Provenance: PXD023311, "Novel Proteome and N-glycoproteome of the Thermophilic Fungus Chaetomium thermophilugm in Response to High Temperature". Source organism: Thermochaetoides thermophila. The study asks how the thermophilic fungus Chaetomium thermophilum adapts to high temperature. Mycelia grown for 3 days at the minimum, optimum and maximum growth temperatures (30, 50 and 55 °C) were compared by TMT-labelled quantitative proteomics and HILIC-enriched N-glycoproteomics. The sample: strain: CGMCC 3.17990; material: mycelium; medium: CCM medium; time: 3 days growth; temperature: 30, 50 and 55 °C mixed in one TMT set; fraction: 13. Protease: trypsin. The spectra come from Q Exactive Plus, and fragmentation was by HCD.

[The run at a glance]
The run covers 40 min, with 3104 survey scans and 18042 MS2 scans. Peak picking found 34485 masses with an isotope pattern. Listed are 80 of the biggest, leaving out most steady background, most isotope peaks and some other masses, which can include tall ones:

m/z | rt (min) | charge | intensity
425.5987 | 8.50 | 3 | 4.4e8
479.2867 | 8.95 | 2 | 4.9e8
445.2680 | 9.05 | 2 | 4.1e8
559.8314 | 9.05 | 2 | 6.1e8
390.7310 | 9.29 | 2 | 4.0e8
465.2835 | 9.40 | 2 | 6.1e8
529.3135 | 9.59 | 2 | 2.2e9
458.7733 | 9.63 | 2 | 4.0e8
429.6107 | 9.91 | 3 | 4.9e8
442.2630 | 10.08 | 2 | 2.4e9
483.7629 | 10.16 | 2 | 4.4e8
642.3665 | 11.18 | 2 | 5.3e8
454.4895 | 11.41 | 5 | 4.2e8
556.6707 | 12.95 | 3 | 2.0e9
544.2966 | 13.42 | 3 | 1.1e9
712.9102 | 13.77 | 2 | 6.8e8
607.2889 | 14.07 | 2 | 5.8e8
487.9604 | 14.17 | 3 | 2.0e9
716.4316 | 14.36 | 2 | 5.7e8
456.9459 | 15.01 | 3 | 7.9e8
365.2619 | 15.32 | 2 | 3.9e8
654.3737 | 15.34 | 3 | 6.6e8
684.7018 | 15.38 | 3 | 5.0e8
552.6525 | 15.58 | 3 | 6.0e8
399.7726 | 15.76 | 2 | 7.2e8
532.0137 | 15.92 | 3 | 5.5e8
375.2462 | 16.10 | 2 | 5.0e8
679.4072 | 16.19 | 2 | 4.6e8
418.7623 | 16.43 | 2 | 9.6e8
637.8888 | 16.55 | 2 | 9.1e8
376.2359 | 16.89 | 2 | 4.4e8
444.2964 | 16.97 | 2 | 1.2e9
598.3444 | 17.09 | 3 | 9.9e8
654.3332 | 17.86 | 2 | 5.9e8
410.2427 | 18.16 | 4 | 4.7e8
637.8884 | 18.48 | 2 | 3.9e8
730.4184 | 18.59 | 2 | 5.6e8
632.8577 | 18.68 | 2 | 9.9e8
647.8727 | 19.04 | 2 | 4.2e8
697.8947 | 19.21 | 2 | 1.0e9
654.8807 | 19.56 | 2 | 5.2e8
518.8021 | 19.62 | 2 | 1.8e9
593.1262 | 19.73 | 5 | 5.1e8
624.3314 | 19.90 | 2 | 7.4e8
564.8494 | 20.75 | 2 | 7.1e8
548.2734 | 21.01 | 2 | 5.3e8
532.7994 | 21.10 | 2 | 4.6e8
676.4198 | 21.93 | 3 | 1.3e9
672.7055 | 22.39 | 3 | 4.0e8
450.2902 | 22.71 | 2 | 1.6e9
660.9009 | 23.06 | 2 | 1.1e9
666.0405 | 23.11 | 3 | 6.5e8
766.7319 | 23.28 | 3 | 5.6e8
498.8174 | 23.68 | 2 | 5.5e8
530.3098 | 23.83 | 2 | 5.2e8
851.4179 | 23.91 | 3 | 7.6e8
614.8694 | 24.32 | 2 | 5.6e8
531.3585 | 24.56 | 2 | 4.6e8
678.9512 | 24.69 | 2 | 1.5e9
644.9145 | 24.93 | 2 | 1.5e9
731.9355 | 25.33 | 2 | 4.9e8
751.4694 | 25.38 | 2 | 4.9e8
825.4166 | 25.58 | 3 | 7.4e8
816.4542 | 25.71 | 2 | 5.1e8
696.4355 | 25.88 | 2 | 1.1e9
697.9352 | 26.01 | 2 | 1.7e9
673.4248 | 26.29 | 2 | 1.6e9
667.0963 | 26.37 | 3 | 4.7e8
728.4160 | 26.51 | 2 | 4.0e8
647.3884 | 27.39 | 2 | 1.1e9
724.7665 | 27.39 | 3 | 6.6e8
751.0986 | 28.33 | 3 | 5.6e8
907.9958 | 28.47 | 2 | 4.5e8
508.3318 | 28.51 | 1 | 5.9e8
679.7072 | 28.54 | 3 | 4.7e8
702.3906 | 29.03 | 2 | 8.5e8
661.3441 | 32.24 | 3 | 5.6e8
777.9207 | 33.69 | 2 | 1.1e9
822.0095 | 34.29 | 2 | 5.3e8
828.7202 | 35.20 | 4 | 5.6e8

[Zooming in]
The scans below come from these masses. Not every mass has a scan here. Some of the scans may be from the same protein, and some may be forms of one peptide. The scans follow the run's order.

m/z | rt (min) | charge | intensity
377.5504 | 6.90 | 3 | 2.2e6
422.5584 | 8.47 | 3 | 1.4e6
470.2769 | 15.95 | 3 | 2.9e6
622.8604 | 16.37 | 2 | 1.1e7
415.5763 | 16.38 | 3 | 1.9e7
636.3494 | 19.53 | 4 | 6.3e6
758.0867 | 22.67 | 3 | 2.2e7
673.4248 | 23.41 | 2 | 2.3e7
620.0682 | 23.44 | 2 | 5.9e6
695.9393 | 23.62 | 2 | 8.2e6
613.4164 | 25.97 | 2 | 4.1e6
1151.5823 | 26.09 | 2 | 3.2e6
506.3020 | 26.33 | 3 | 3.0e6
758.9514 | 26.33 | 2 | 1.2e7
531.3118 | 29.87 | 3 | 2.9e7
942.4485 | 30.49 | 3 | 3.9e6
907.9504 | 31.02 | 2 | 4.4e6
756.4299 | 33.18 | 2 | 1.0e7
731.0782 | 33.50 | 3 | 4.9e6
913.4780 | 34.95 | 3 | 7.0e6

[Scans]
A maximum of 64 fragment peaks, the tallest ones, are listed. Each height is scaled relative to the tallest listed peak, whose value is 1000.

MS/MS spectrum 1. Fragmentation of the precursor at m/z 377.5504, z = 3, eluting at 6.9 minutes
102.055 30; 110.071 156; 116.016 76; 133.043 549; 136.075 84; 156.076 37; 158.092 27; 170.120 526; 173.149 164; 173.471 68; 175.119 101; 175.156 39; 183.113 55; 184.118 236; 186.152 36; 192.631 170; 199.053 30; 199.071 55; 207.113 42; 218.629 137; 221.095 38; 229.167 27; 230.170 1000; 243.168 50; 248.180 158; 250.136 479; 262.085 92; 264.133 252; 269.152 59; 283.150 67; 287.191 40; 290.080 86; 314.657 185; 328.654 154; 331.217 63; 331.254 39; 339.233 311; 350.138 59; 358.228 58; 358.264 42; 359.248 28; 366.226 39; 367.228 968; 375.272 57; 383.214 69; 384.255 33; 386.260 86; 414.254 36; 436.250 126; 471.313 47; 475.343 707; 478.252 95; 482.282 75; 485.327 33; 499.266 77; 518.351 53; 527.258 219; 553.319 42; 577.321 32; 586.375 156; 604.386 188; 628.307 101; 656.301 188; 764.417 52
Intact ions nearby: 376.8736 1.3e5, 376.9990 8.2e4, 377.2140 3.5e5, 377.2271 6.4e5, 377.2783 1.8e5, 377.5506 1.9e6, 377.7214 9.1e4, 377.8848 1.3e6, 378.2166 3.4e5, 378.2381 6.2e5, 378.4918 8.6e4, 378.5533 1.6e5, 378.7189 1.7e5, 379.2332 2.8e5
Peptide call: [+229.1629]-TM[+15.9949]VAVAHR via the M+1 peak, probability 75%; or anything else, probability 25%
Source protein: Uncharacterized protein (CTHT_0057800, G0SCM9, Chaetomium thermophilum), if the peptide is right
Labelled peaks:
110.07: imm H
158.09: y1-NH3+
175.12: y1+
230.17: whole tag
331.22: b1+
383.21: y3+
414.25: b2-CH4SO+
478.25: b2+
482.28: y4+
553.32: y5+
577.32: b3+

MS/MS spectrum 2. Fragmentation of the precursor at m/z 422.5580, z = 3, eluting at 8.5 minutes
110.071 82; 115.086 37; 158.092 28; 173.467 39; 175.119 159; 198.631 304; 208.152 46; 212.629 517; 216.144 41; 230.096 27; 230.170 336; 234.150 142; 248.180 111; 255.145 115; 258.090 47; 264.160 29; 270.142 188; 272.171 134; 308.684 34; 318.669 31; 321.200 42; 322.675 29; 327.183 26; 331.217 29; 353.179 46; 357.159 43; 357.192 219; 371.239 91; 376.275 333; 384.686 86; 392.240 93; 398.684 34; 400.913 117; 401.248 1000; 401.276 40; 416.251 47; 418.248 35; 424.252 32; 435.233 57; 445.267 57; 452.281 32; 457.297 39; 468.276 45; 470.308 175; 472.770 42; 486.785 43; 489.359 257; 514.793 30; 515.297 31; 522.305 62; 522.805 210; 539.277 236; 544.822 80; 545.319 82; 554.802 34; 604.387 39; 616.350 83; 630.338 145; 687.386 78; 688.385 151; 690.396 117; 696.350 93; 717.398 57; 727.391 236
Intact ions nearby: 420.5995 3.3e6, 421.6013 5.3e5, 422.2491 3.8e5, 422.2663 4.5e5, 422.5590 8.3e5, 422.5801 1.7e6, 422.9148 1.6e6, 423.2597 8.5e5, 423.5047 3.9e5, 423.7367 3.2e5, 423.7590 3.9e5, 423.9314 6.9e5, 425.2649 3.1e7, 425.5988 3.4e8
Peptide call: [+229.1629]-H[+57.0215]DPC[+57.0215]VVPR, probability 90%
Source protein: Chorismate synthase (CTHT_0015480, G0S202, Chaetomium thermophilum)
Labelled peaks:
110.07: imm H
158.09: y1-NH3+
175.12: y1+
212.63: b1++
230.17: whole tag
255.15: y2-NH3+
270.14: b2++
272.17: y2+
318.67: b3++
357.16: int(PC[+57.0215]V)
371.24: y3+
398.68: b4++
424.25: b1+
470.31: y4+
539.28: b2+
630.34: y5+
727.39: y6+

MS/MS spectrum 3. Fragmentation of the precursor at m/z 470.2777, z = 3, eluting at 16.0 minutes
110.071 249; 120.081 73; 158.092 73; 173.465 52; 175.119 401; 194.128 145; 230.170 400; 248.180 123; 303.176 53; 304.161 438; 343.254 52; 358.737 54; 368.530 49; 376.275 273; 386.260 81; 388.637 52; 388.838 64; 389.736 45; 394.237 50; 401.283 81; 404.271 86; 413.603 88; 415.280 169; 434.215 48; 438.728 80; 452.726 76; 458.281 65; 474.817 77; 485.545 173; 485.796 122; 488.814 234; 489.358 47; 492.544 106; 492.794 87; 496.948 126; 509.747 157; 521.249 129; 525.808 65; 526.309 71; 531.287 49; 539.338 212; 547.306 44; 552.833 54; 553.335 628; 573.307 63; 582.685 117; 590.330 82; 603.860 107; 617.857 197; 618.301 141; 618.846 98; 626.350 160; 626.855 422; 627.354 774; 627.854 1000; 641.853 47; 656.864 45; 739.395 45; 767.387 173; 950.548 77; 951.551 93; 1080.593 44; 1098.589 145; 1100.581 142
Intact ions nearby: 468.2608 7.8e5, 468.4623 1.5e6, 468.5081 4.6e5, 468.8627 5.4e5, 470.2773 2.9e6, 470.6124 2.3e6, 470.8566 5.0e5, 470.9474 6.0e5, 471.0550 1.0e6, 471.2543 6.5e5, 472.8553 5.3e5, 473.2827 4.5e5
Peptide call: [+229.1629]-EK[+229.1629]LFEER, probability 90%
Source protein: Mucoidy inhibitor-like protein (CTHT_0030960, G0S473, Chaetomium thermophilum)
Labelled peaks:
120.08: imm F
158.09: y1-NH3+
175.12: y1+
230.17: whole tag
304.16: y2+
358.74: b2++
415.28: b3++
488.81: b4++
525.81: y6++
526.31: y6++ isotope
553.34: b5++
617.86: b6++

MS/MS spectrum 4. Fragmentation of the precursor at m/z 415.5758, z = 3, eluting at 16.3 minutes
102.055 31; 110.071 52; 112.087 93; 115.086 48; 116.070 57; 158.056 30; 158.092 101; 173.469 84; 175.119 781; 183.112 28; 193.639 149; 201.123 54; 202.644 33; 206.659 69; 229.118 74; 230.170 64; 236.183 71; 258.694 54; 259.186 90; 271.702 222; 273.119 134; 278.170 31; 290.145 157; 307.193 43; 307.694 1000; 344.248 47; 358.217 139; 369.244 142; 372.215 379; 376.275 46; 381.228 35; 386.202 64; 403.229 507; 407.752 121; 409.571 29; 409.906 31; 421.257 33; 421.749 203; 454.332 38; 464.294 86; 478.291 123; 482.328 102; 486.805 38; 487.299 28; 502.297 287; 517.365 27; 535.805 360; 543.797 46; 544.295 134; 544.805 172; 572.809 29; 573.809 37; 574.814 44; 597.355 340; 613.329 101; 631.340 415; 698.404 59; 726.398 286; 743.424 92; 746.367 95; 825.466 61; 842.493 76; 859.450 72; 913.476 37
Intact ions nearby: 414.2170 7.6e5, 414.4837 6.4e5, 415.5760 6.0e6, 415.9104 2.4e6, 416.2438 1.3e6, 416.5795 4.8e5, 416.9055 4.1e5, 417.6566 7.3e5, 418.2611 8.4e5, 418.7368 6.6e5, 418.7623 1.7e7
Peptide call: [+229.1629]-RLDEVLDR, probability 99%
Source protein: Putative cytoplasm protein (CTHT_0061410, G0SFB0, Chaetomium thermophilum)
Labelled peaks:
102.06: imm E
112.09: imm R-NH3
158.09: y1-NH3+
175.12: y1+
193.64: b1++
201.12: int(LD-CO)
229.12: int(LD)
230.17: whole tag
273.12: y2-NH3+
290.15: y2+
307.69: b3++
372.22: b4++
386.20: y3-NH3+
403.23: y3+
409.57: prec-H2O+++
409.91: prec-H2O+++ isotope
421.75: b5++
478.29: b6++
482.33: b2-NH3+
502.30: y4+
535.81: b7++
597.36: b3-NH3+
613.33: y5-H2O+
631.34: y5+
726.40: b4-NH3+
743.42: b4+
746.37: y6+
825.47: b5-NH3+
842.49: b5+
859.45: y7+

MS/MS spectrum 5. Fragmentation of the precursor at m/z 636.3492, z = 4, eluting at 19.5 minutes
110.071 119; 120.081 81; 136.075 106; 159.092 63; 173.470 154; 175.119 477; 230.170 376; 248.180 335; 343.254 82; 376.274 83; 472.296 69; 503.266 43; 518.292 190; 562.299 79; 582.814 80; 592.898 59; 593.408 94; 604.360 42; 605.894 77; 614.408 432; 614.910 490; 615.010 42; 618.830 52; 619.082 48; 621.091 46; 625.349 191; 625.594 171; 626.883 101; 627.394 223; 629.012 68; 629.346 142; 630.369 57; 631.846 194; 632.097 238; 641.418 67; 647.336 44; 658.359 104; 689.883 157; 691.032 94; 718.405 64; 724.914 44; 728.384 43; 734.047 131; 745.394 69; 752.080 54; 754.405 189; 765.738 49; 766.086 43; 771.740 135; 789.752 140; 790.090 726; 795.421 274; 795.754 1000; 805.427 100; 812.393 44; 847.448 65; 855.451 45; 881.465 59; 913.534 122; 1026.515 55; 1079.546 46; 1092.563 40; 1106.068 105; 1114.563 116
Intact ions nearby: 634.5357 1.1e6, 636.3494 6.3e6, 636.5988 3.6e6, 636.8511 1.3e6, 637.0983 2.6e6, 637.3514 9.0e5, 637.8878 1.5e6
Peptide call: [+229.1629]-IEGESFK[+229.1629]EETTWK[+229.1629]DR, probability 99%
Source protein: Uncharacterized protein (CTHT_0057800, G0SCM9, Chaetomium thermophilum)
Labelled peaks:
120.08: imm F
159.09: imm W
175.12: y1+
230.17: whole tag
343.25: b1+
472.30: b2+
518.29: y6++
582.81: y7++
629.01: y11+++
629.35: y11+++ isotope
630.37: a4+
631.85: prec-H2O++++
632.10: prec-NH3++++
647.34: y8++
658.36: b4+
689.88: b8++
691.03: y13+++
734.05: y14+++
745.39: b5+
754.41: b9++
790.09: b14+++
855.45: b11++

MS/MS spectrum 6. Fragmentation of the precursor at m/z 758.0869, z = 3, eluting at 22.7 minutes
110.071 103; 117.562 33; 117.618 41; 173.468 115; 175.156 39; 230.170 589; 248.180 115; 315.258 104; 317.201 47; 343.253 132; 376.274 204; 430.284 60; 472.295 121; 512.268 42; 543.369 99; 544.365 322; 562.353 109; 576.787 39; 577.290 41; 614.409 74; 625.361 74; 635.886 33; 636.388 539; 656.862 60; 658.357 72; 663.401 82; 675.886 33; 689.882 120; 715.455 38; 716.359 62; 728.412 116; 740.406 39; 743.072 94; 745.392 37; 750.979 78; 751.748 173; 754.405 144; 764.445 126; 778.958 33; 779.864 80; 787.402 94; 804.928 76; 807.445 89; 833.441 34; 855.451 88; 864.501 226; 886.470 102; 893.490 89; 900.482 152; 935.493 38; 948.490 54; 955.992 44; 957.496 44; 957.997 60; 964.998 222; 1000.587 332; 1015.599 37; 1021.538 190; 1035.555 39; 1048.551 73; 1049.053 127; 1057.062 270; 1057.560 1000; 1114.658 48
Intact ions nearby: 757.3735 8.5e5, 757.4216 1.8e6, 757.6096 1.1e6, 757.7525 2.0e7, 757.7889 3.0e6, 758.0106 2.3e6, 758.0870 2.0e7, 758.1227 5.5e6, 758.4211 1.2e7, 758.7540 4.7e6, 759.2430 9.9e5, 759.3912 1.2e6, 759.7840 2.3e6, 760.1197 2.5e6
Peptide call: [+229.1629]-IEGESFK[+229.1629]EETTWK[+229.1629] via the M+1 peak, probability 99%
Source protein: Uncharacterized protein (CTHT_0057800, G0SCM9, Chaetomium thermophilum)
Labelled peaks:
230.17: whole tag
315.26: a1+
343.25: b1+
376.27: y1+
472.30: b2+
562.35: y2+
625.36: b7++
658.36: b4+
663.40: y3+
689.88: b8++
745.39: b5+
751.75: prec-H2O+++
754.41: b9++
764.45: y4+
804.93: b10++
807.45: y9++
855.45: b11++
893.49: y5+
900.48: y11++
948.49: b12++
955.99: y12-H2O++
965.00: y12++

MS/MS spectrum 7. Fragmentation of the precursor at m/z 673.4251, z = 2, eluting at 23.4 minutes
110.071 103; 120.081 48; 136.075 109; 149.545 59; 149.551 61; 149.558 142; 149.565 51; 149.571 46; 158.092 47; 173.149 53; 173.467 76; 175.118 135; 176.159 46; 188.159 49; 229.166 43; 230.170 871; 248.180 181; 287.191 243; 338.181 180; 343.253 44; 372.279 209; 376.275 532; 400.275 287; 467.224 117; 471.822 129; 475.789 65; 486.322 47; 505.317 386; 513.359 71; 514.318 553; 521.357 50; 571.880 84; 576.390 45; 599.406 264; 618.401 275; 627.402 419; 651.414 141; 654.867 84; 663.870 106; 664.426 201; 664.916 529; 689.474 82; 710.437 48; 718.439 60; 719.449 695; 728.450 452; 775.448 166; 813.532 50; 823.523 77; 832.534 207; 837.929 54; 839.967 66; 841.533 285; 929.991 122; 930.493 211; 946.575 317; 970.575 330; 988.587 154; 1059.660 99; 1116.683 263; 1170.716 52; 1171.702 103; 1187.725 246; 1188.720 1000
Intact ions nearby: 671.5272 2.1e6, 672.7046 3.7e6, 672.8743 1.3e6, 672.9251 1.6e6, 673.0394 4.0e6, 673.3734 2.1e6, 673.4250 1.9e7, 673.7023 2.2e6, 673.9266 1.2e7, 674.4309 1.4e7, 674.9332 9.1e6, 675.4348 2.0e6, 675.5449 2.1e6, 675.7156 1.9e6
Peptide call: [+229.1629]-GLNITIEK[+229.1629], probability 99%
Source protein: Uncharacterized protein (CTHT_0057800, G0SCM9, Chaetomium thermophilum)
Labelled peaks:
230.17: whole tag
287.19: b1+
372.28: a2+
376.28: y1+
400.28: b2+
486.32: a3+
505.32: y2+
514.32: b3+
599.41: a4+
618.40: y3+
627.40: b4+
664.43: prec-H2O++
664.92: prec-NH3++
710.44: b5-H2O+
719.45: y4+
728.45: b5+
813.53: a6+
823.52: b6-H2O+
832.53: y5+
841.53: b6+
946.58: y6+
970.58: b7+
1059.66: y7+

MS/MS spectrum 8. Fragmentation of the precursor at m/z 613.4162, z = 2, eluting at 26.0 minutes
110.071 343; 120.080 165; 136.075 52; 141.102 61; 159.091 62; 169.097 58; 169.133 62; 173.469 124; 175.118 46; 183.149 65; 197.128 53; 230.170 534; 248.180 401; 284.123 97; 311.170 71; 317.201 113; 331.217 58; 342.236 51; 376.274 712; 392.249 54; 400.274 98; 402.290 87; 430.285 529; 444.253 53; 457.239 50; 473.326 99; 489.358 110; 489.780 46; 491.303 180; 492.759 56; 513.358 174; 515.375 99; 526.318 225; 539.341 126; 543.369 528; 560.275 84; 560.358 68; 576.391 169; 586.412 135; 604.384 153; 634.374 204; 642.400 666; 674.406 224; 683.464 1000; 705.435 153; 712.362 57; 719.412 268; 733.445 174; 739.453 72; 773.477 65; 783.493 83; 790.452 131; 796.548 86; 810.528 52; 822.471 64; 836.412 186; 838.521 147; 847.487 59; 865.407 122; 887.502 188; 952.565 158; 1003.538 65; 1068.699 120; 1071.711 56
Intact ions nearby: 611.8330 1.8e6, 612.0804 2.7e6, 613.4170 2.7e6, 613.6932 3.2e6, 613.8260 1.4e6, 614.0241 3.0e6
Peptide call: [+229.1629]-SLLPPLK[+229.1629], probability 99%
Source protein: Chorismate synthase (CTHT_0015480, G0S202, Chaetomium thermophilum)
Labelled peaks:
230.17: whole tag
317.20: b1+
342.24: y4++
376.27: y1+
402.29: a2+
430.29: b2+
489.36: y2+
515.38: a3+
543.37: b3+
586.41: y3+
683.46: y4+
796.55: y5+
Apparently also in the isolation window: [+229.1629]-VALEPVNPADLDK[+229.1629], charge 3, m/z 613.69; its peaks: b2+ 400.27, y2+ 491.30, b3+ 513.36, y3+ 604.38, b4+ 642.40, y4+ 719.41, b5+ 739.45, y5+ 790.45, b6+ 838.52, y6+ 887.50, b7+ 952.57

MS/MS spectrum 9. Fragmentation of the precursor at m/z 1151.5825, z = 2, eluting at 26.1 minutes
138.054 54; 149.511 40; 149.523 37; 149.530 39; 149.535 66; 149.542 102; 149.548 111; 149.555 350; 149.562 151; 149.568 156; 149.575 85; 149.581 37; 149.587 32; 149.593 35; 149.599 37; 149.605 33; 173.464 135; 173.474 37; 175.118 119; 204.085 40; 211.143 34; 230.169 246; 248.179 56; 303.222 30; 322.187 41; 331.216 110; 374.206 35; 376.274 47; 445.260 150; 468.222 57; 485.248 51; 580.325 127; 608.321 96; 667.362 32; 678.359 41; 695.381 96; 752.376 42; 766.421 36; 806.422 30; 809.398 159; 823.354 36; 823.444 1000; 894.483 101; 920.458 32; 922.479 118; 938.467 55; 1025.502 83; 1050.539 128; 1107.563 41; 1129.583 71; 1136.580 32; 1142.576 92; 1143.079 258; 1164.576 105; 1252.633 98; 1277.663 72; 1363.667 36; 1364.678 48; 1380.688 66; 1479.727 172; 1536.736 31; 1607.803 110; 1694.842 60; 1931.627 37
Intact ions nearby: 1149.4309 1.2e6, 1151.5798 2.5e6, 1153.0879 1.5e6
Peptide call: [+229.1629]-TNYSGGIQGGISN[+0.9840]GAPIYFR, probability 99%
Source protein: Chorismate synthase (CTHT_0015480, G0S202, Chaetomium thermophilum)
Labelled peaks:
175.12: y1+
211.14: int(PI)
230.17: whole tag
303.22: a1+
322.19: y2+
331.22: b1+
374.21: int(PIY)
445.26: b2+
468.22: y3-NH3+
485.25: y3+
580.33: a3+
608.32: b3+
678.36: y5-NH3+
695.38: y5+
752.38: b5+
766.42: y6+
806.42: y7-NH3+
809.40: b6+
823.44: y7+
894.48: a7+
920.46: y18-H2O++
922.48: b7+
938.47: y8+
1025.50: y9+
1050.54: b8+
1107.56: b9+
1136.58: a10+
1142.58: prec-H2O++
1143.08: prec-NH3++
1164.58: b10+
1252.63: y12+
1277.66: b11+
1363.67: y13-NH3+
1364.68: y13-NH3+ isotope
1380.69: y13+
1479.73: b13+
1536.74: b14+
1694.84: y17+

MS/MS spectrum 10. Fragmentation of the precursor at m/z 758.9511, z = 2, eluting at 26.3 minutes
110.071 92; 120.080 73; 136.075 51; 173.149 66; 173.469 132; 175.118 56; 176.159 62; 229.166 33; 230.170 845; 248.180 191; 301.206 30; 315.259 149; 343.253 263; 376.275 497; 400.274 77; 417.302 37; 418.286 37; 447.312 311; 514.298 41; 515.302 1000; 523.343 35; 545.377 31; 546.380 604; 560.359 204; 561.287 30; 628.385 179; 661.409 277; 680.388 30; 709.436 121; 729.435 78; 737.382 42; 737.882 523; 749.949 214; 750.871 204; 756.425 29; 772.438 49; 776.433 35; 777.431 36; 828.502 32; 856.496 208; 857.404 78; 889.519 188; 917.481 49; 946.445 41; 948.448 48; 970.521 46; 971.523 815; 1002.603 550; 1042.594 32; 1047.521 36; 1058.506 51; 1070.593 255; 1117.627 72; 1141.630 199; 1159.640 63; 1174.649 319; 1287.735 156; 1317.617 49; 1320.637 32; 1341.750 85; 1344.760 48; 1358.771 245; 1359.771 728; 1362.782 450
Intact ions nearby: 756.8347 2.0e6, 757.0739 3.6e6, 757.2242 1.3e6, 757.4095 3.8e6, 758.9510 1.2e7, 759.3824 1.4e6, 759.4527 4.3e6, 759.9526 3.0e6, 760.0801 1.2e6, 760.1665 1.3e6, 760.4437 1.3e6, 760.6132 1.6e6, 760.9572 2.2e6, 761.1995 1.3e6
Peptide call: [+229.1629]-LGDLEVDVAK[+229.1629], probability 98%
Source protein: Putative cytoplasm protein (CTHT_0061410, G0SFB0, Chaetomium thermophilum)
Labelled peaks:
230.17: whole tag
315.26: a1+
343.25: b1+
376.28: y1+
400.27: b2+
447.31: y2+
515.30: b3+
546.38: y3+
628.39: b4+
661.41: y4+
749.95: prec-H2O++
828.50: a6+
856.50: b6+
889.52: y6+
971.52: b7+
1002.60: y7+
1042.59: a8+
1070.59: b8+
1117.63: y8+
1141.63: b9+
1174.65: y9+

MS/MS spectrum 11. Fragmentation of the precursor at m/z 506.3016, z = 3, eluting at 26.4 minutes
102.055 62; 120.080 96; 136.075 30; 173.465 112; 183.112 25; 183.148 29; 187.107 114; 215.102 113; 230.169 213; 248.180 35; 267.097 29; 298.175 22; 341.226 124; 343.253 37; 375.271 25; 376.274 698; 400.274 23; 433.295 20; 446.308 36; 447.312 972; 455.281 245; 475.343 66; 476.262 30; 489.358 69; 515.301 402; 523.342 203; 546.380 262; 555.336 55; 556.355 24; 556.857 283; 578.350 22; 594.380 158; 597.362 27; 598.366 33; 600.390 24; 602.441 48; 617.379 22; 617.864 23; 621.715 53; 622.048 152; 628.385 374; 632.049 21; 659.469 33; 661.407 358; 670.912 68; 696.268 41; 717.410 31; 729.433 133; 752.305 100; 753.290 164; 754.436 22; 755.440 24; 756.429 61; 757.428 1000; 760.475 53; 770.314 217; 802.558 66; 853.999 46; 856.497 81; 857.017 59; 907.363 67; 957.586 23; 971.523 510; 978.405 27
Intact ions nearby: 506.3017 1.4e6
Same neutral mass as scan 10, at another charge and at about the same time. Shared peaks include scan 10's b3+, b4+, b6+, b7+, y1+, y2+, y3+ and y4+.
Peptide call: [+229.1629]-LGDLEVDVAK[+229.1629], probability 99%
Source protein: Putative cytoplasm protein (CTHT_0061410, G0SFB0, Chaetomium thermophilum)
Labelled peaks:
102.06: imm E
187.11: int(VD-CO)
215.10: int(VD)
230.17: whole tag
343.25: b1+
376.27: y1+
400.27: b2+
447.31: y2+
515.30: b3+
546.38: y3+
600.39: a4+
628.39: b4+
661.41: y4+
729.43: a5+
757.43: b5+
760.48: y5+
856.50: b6+
971.52: b7+

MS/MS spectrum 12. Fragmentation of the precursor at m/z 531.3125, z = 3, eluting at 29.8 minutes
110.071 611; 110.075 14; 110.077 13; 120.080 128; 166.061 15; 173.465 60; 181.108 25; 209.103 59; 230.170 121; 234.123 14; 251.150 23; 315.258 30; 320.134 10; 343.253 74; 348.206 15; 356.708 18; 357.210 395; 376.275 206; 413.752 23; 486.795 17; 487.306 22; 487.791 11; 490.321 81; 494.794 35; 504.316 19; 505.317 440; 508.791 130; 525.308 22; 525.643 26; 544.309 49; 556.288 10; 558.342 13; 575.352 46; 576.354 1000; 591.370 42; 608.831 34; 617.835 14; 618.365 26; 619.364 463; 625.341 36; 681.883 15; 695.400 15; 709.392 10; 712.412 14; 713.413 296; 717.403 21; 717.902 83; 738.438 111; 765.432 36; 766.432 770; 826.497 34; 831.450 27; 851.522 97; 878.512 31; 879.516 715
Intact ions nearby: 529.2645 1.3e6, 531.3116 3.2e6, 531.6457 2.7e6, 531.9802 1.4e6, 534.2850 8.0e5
Peptide call: [+229.1629]-IFEFLHAEK[+229.1629], probability 99%
Source protein: BRO domain-containing protein 1 (CTHT_0034070, G0S639, Chaetomium thermophilum)
Labelled peaks:
110.07: imm H
120.08: imm F
181.11: int(HA-CO)
209.10: int(HA)
230.17: whole tag
251.15: int(LH)
315.26: a1+
343.25: b1+
348.21: y4-H2O++
357.21: y4++
376.28: y1+
413.75: y5++
487.31: y2-H2O+
490.32: b2+
505.32: y2+
508.79: b6++
525.31: prec-H2O+++
525.64: prec-H2O+++ isotope
544.31: b7++
558.34: y3-H2O+
576.35: y3+
591.37: a3+
608.83: b8++
619.36: b3+
625.34: y8++
695.40: y4-H2O+
713.41: y4+
738.44: a4+
766.43: b4+
826.50: y5+
851.52: a5+
879.52: b5+

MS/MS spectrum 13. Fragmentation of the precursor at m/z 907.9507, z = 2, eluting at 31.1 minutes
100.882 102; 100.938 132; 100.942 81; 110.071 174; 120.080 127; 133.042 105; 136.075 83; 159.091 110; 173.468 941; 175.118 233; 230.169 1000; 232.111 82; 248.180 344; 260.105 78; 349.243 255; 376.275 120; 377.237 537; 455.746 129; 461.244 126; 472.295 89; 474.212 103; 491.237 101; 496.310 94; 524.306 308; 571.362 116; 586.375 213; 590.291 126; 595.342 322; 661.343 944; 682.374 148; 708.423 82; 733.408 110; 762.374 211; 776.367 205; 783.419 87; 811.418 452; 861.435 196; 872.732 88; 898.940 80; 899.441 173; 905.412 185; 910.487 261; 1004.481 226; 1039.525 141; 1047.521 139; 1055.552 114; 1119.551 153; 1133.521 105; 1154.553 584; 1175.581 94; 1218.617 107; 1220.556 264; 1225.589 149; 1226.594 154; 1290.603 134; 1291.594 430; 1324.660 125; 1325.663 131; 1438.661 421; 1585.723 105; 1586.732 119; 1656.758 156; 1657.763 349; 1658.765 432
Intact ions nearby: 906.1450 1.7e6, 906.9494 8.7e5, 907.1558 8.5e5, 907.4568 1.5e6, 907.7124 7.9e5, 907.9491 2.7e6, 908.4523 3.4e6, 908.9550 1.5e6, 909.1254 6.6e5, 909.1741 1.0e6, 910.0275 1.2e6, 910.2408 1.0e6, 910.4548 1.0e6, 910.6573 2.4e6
Peptide call: [+229.1629]-FFASEVEDAVC[+57.0215]VGR, probability 99%
Source protein: Acetoacetate-CoA ligase-like protein (CTHT_0026510, G0S6K2, Chaetomium thermophilum)
Labelled peaks:
120.08: imm F
133.04: imm C(cam)
175.12: y1+
230.17: whole tag
232.11: int(VC[+57.0215]-CO)
260.11: int(VC[+57.0215])
349.24: a1+
377.24: b1+
474.21: y4-NH3+
491.24: y4+
496.31: a2+
524.31: b2+
595.34: b3+
661.34: y6+
682.37: b4+
776.37: y7+
783.42: a5+
811.42: b5+
898.94: prec-H2O++
899.44: prec-NH3++
905.41: y8+
910.49: b6+
1004.48: y9+
1039.53: b7+
1133.52: y10+
1154.55: b8+
1220.56: y11+
1225.59: b9+
1226.59: b9+ isotope
1291.59: y12+
1324.66: b10+
1325.66: b10+ isotope
1438.66: y13+

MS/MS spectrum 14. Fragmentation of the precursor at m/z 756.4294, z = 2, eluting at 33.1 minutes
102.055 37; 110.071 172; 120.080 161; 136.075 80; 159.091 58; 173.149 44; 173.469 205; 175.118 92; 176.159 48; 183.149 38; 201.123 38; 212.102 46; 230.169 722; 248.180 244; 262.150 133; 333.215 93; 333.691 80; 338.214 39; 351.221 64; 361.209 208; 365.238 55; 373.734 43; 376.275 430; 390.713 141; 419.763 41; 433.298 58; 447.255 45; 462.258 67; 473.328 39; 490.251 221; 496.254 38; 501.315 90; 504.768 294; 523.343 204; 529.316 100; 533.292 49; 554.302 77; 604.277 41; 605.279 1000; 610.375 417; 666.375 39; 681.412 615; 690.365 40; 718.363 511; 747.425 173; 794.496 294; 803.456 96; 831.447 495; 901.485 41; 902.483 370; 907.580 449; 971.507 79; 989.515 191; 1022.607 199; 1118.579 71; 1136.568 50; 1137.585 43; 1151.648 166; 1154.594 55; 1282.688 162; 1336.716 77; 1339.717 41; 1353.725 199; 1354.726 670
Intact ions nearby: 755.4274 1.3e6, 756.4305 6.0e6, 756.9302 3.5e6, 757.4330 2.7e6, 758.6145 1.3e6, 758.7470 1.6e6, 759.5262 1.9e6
Peptide call: [+229.1629]-MEDLIASFK[+229.1629], probability 99%
Source protein: Chorismate synthase (CTHT_0015480, G0S202, Chaetomium thermophilum)
Labelled peaks:
102.06: imm E
120.08: imm F
230.17: whole tag
333.22: a1+
361.21: b1+
376.28: y1+
462.26: a2+
490.25: b2+
523.34: y2+
605.28: b3+
610.38: y3+
681.41: y4+
690.37: a4+
718.36: b4+
747.43: prec-H2O++
794.50: y5+
803.46: a5+
831.45: b5+
902.48: b6+
907.58: y6+
971.51: b7-H2O+
989.52: b7+
1022.61: y7+
1118.58: b8-H2O+
1151.65: y8+

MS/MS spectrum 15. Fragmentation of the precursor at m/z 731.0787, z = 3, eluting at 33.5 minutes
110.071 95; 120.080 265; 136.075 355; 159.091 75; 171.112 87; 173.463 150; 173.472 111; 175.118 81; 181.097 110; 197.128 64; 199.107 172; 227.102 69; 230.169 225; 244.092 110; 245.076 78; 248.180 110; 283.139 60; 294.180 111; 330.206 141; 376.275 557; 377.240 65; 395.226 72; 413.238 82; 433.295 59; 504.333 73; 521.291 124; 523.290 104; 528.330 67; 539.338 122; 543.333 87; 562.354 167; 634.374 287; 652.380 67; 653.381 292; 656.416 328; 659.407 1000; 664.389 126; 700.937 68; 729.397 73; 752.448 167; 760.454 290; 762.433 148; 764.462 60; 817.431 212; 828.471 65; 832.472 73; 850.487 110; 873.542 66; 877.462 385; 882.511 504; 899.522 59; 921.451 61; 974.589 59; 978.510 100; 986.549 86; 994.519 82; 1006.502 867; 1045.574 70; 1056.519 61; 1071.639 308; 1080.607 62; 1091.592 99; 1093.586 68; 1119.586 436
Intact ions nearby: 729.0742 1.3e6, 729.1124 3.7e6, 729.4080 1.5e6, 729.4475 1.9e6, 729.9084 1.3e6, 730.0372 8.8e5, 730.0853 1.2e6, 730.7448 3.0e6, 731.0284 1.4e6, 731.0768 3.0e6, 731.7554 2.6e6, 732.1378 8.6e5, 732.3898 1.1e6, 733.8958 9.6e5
Peptide call: [+229.1629]-FSGLQDEIPTLTPWK[+229.1629] via the M+1 peak, probability 99%
Source protein: Mucoidy inhibitor-like protein (CTHT_0030960, G0S473, Chaetomium thermophilum)
Labelled peaks:
120.08: imm F
159.09: imm W
171.11: int(GL)
181.10: int(PT-H2O)
199.11: int(PT)
230.17: whole tag
244.09: int(QD)
245.08: int(DE)
330.21: y3++
376.28: y1+
377.24: b1+
413.24: int(PTLT)
521.29: b3+
562.35: y2+
634.37: b4+
659.41: y3+
760.45: y4+
762.43: b5+
873.54: y5+
877.46: b6+
974.59: y6+
978.51: a7+
1006.50: b7+
1071.64: y7+
1091.59: a8+
1119.59: b8+

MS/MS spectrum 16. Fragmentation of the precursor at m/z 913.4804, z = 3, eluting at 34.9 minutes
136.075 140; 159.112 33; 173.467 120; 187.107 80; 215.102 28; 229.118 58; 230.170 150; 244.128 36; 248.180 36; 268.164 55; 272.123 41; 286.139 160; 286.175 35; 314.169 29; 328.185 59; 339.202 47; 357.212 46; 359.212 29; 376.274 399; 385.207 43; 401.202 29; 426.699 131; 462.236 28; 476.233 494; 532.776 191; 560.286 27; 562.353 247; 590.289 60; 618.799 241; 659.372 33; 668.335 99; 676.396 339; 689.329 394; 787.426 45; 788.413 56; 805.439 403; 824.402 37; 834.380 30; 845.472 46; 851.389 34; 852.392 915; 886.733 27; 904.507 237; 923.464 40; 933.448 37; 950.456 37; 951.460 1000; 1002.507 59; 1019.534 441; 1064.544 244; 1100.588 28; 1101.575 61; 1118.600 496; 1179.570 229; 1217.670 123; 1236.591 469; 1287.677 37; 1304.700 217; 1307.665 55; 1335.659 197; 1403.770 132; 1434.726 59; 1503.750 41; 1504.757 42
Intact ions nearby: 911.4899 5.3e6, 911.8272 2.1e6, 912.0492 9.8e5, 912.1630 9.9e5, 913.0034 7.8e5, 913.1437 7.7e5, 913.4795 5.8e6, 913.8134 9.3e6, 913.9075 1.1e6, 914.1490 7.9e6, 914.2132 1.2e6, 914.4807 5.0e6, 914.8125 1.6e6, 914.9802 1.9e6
Peptide call: [+229.1629]-ESGGEYVLDGVVSVVDVENWK[+229.1629], probability 99%
Source protein: Putative cytoplasm protein (CTHT_0061410, G0SFB0, Chaetomium thermophilum)
Labelled peaks:
136.08: imm Y
159.11: int(VS-CO)
187.11: int(VS)
215.10: int(VD)
229.12: int(LD)
230.17: whole tag
268.16: int(VVS-H2O)
272.12: int(DGV)
286.14: int(LDG)
286.18: int(VVS)
314.17: int(VVD)
328.19: int(VLD)
359.21: b1+
376.27: y1+
385.21: int(VLDG)
401.20: int(SVVD)
560.29: b4+
562.35: y2+
659.37: y3-NH3+
676.40: y3+
689.33: b5+
787.43: y4-H2O+
788.41: y4-NH3+
805.44: y4+
824.40: a6+
834.38: b6-H2O+
852.39: b6+
904.51: y5+
923.46: a7+
933.45: b7-H2O+
951.46: b7+
1002.51: y6-NH3+
1019.53: y6+
1064.54: b8+
1100.59: y7-H2O+
1101.58: y7-NH3+
1118.60: y7+
1179.57: b9+
1217.67: y8+
1236.59: b10+
1287.68: y9-NH3+
1304.70: y9+
1307.67: a11+
1335.66: b11+
1403.77: y10+
1434.73: b12+
1503.75: b13-H2O+
1504.76: b13-H2O+ isotope

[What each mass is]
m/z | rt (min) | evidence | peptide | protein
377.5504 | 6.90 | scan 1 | [+229.1629]-TM[+15.9949]VAVAHR via the M+1 peak (uncertain) | Uncharacterized protein (G0SCM9), if the peptide is right
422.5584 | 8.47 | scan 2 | [+229.1629]-H[+57.0215]DPC[+57.0215]VVPR | Chorismate synthase (G0S202)
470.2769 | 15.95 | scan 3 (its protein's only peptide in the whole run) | [+229.1629]-EK[+229.1629]LFEER | Mucoidy inhibitor-like protein (G0S473) (rests on one peptide)
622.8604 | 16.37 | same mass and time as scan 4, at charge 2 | [+229.1629]-RLDEVLDR | Putative cytoplasm protein (G0SFB0)
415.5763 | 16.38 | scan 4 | [+229.1629]-RLDEVLDR | Putative cytoplasm protein (G0SFB0)
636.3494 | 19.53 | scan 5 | [+229.1629]-IEGESFK[+229.1629]EETTWK[+229.1629]DR | Uncharacterized protein (G0SCM9)
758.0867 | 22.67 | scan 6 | [+229.1629]-IEGESFK[+229.1629]EETTWK[+229.1629] via the M+1 peak | Uncharacterized protein (G0SCM9)
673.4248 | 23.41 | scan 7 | [+229.1629]-GLNITIEK[+229.1629] | Uncharacterized protein (G0SCM9)
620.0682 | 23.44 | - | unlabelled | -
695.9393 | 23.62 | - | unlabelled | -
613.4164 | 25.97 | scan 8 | [+229.1629]-SLLPPLK[+229.1629] | Chorismate synthase (G0S202)
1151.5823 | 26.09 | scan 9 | [+229.1629]-TNYSGGIQGGISN[+0.9840]GAPIYFR | Chorismate synthase (G0S202)
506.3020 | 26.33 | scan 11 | [+229.1629]-LGDLEVDVAK[+229.1629] | Putative cytoplasm protein (G0SFB0)
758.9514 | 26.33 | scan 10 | [+229.1629]-LGDLEVDVAK[+229.1629] | Putative cytoplasm protein (G0SFB0)
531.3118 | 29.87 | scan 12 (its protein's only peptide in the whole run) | [+229.1629]-IFEFLHAEK[+229.1629] | BRO domain-containing protein 1 (G0S639) (rests on one peptide)
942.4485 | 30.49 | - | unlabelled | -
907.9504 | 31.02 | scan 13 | [+229.1629]-FFASEVEDAVC[+57.0215]VGR | Acetoacetate-CoA ligase-like protein (G0S6K2)
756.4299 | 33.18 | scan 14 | [+229.1629]-MEDLIASFK[+229.1629] | Chorismate synthase (G0S202)
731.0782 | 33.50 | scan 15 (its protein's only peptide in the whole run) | [+229.1629]-FSGLQDEIPTLTPWK[+229.1629] via the M+1 peak | Mucoidy inhibitor-like protein (G0S473) (rests on one peptide)
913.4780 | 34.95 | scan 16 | [+229.1629]-ESGGEYVLDGVVSVVDVENWK[+229.1629] | Putative cytoplasm protein (G0SFB0)

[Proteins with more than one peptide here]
- Scans 2, 8, 9 and 14: 4 peptides of Chorismate synthase (CTHT_0015480, G0S202, Chaetomium thermophilum). These scans cover residues 210-218, 314-333, 365-372 and 400-406 of its 427 residues.
- Scans 3 and 15: 2 peptides of Mucoidy inhibitor-like protein (CTHT_0030960, G0S473, Chaetomium thermophilum). These scans cover residues 172-178 and 362-376 of its 784 residues.
- Scans 4, 10, 11 and 16: 3 peptides of Putative cytoplasm protein (CTHT_0061410, G0SFB0, Chaetomium thermophilum). These scans cover residues 118-138 and 169-186 of its 374 residues.
- Scans 5, 6 and 7: 3 peptides of Uncharacterized protein (CTHT_0057800, G0SCM9, Chaetomium thermophilum). These scans cover residues 723-737 and 1100-1107 of its 1323 residues. Scan 1 may belong here too.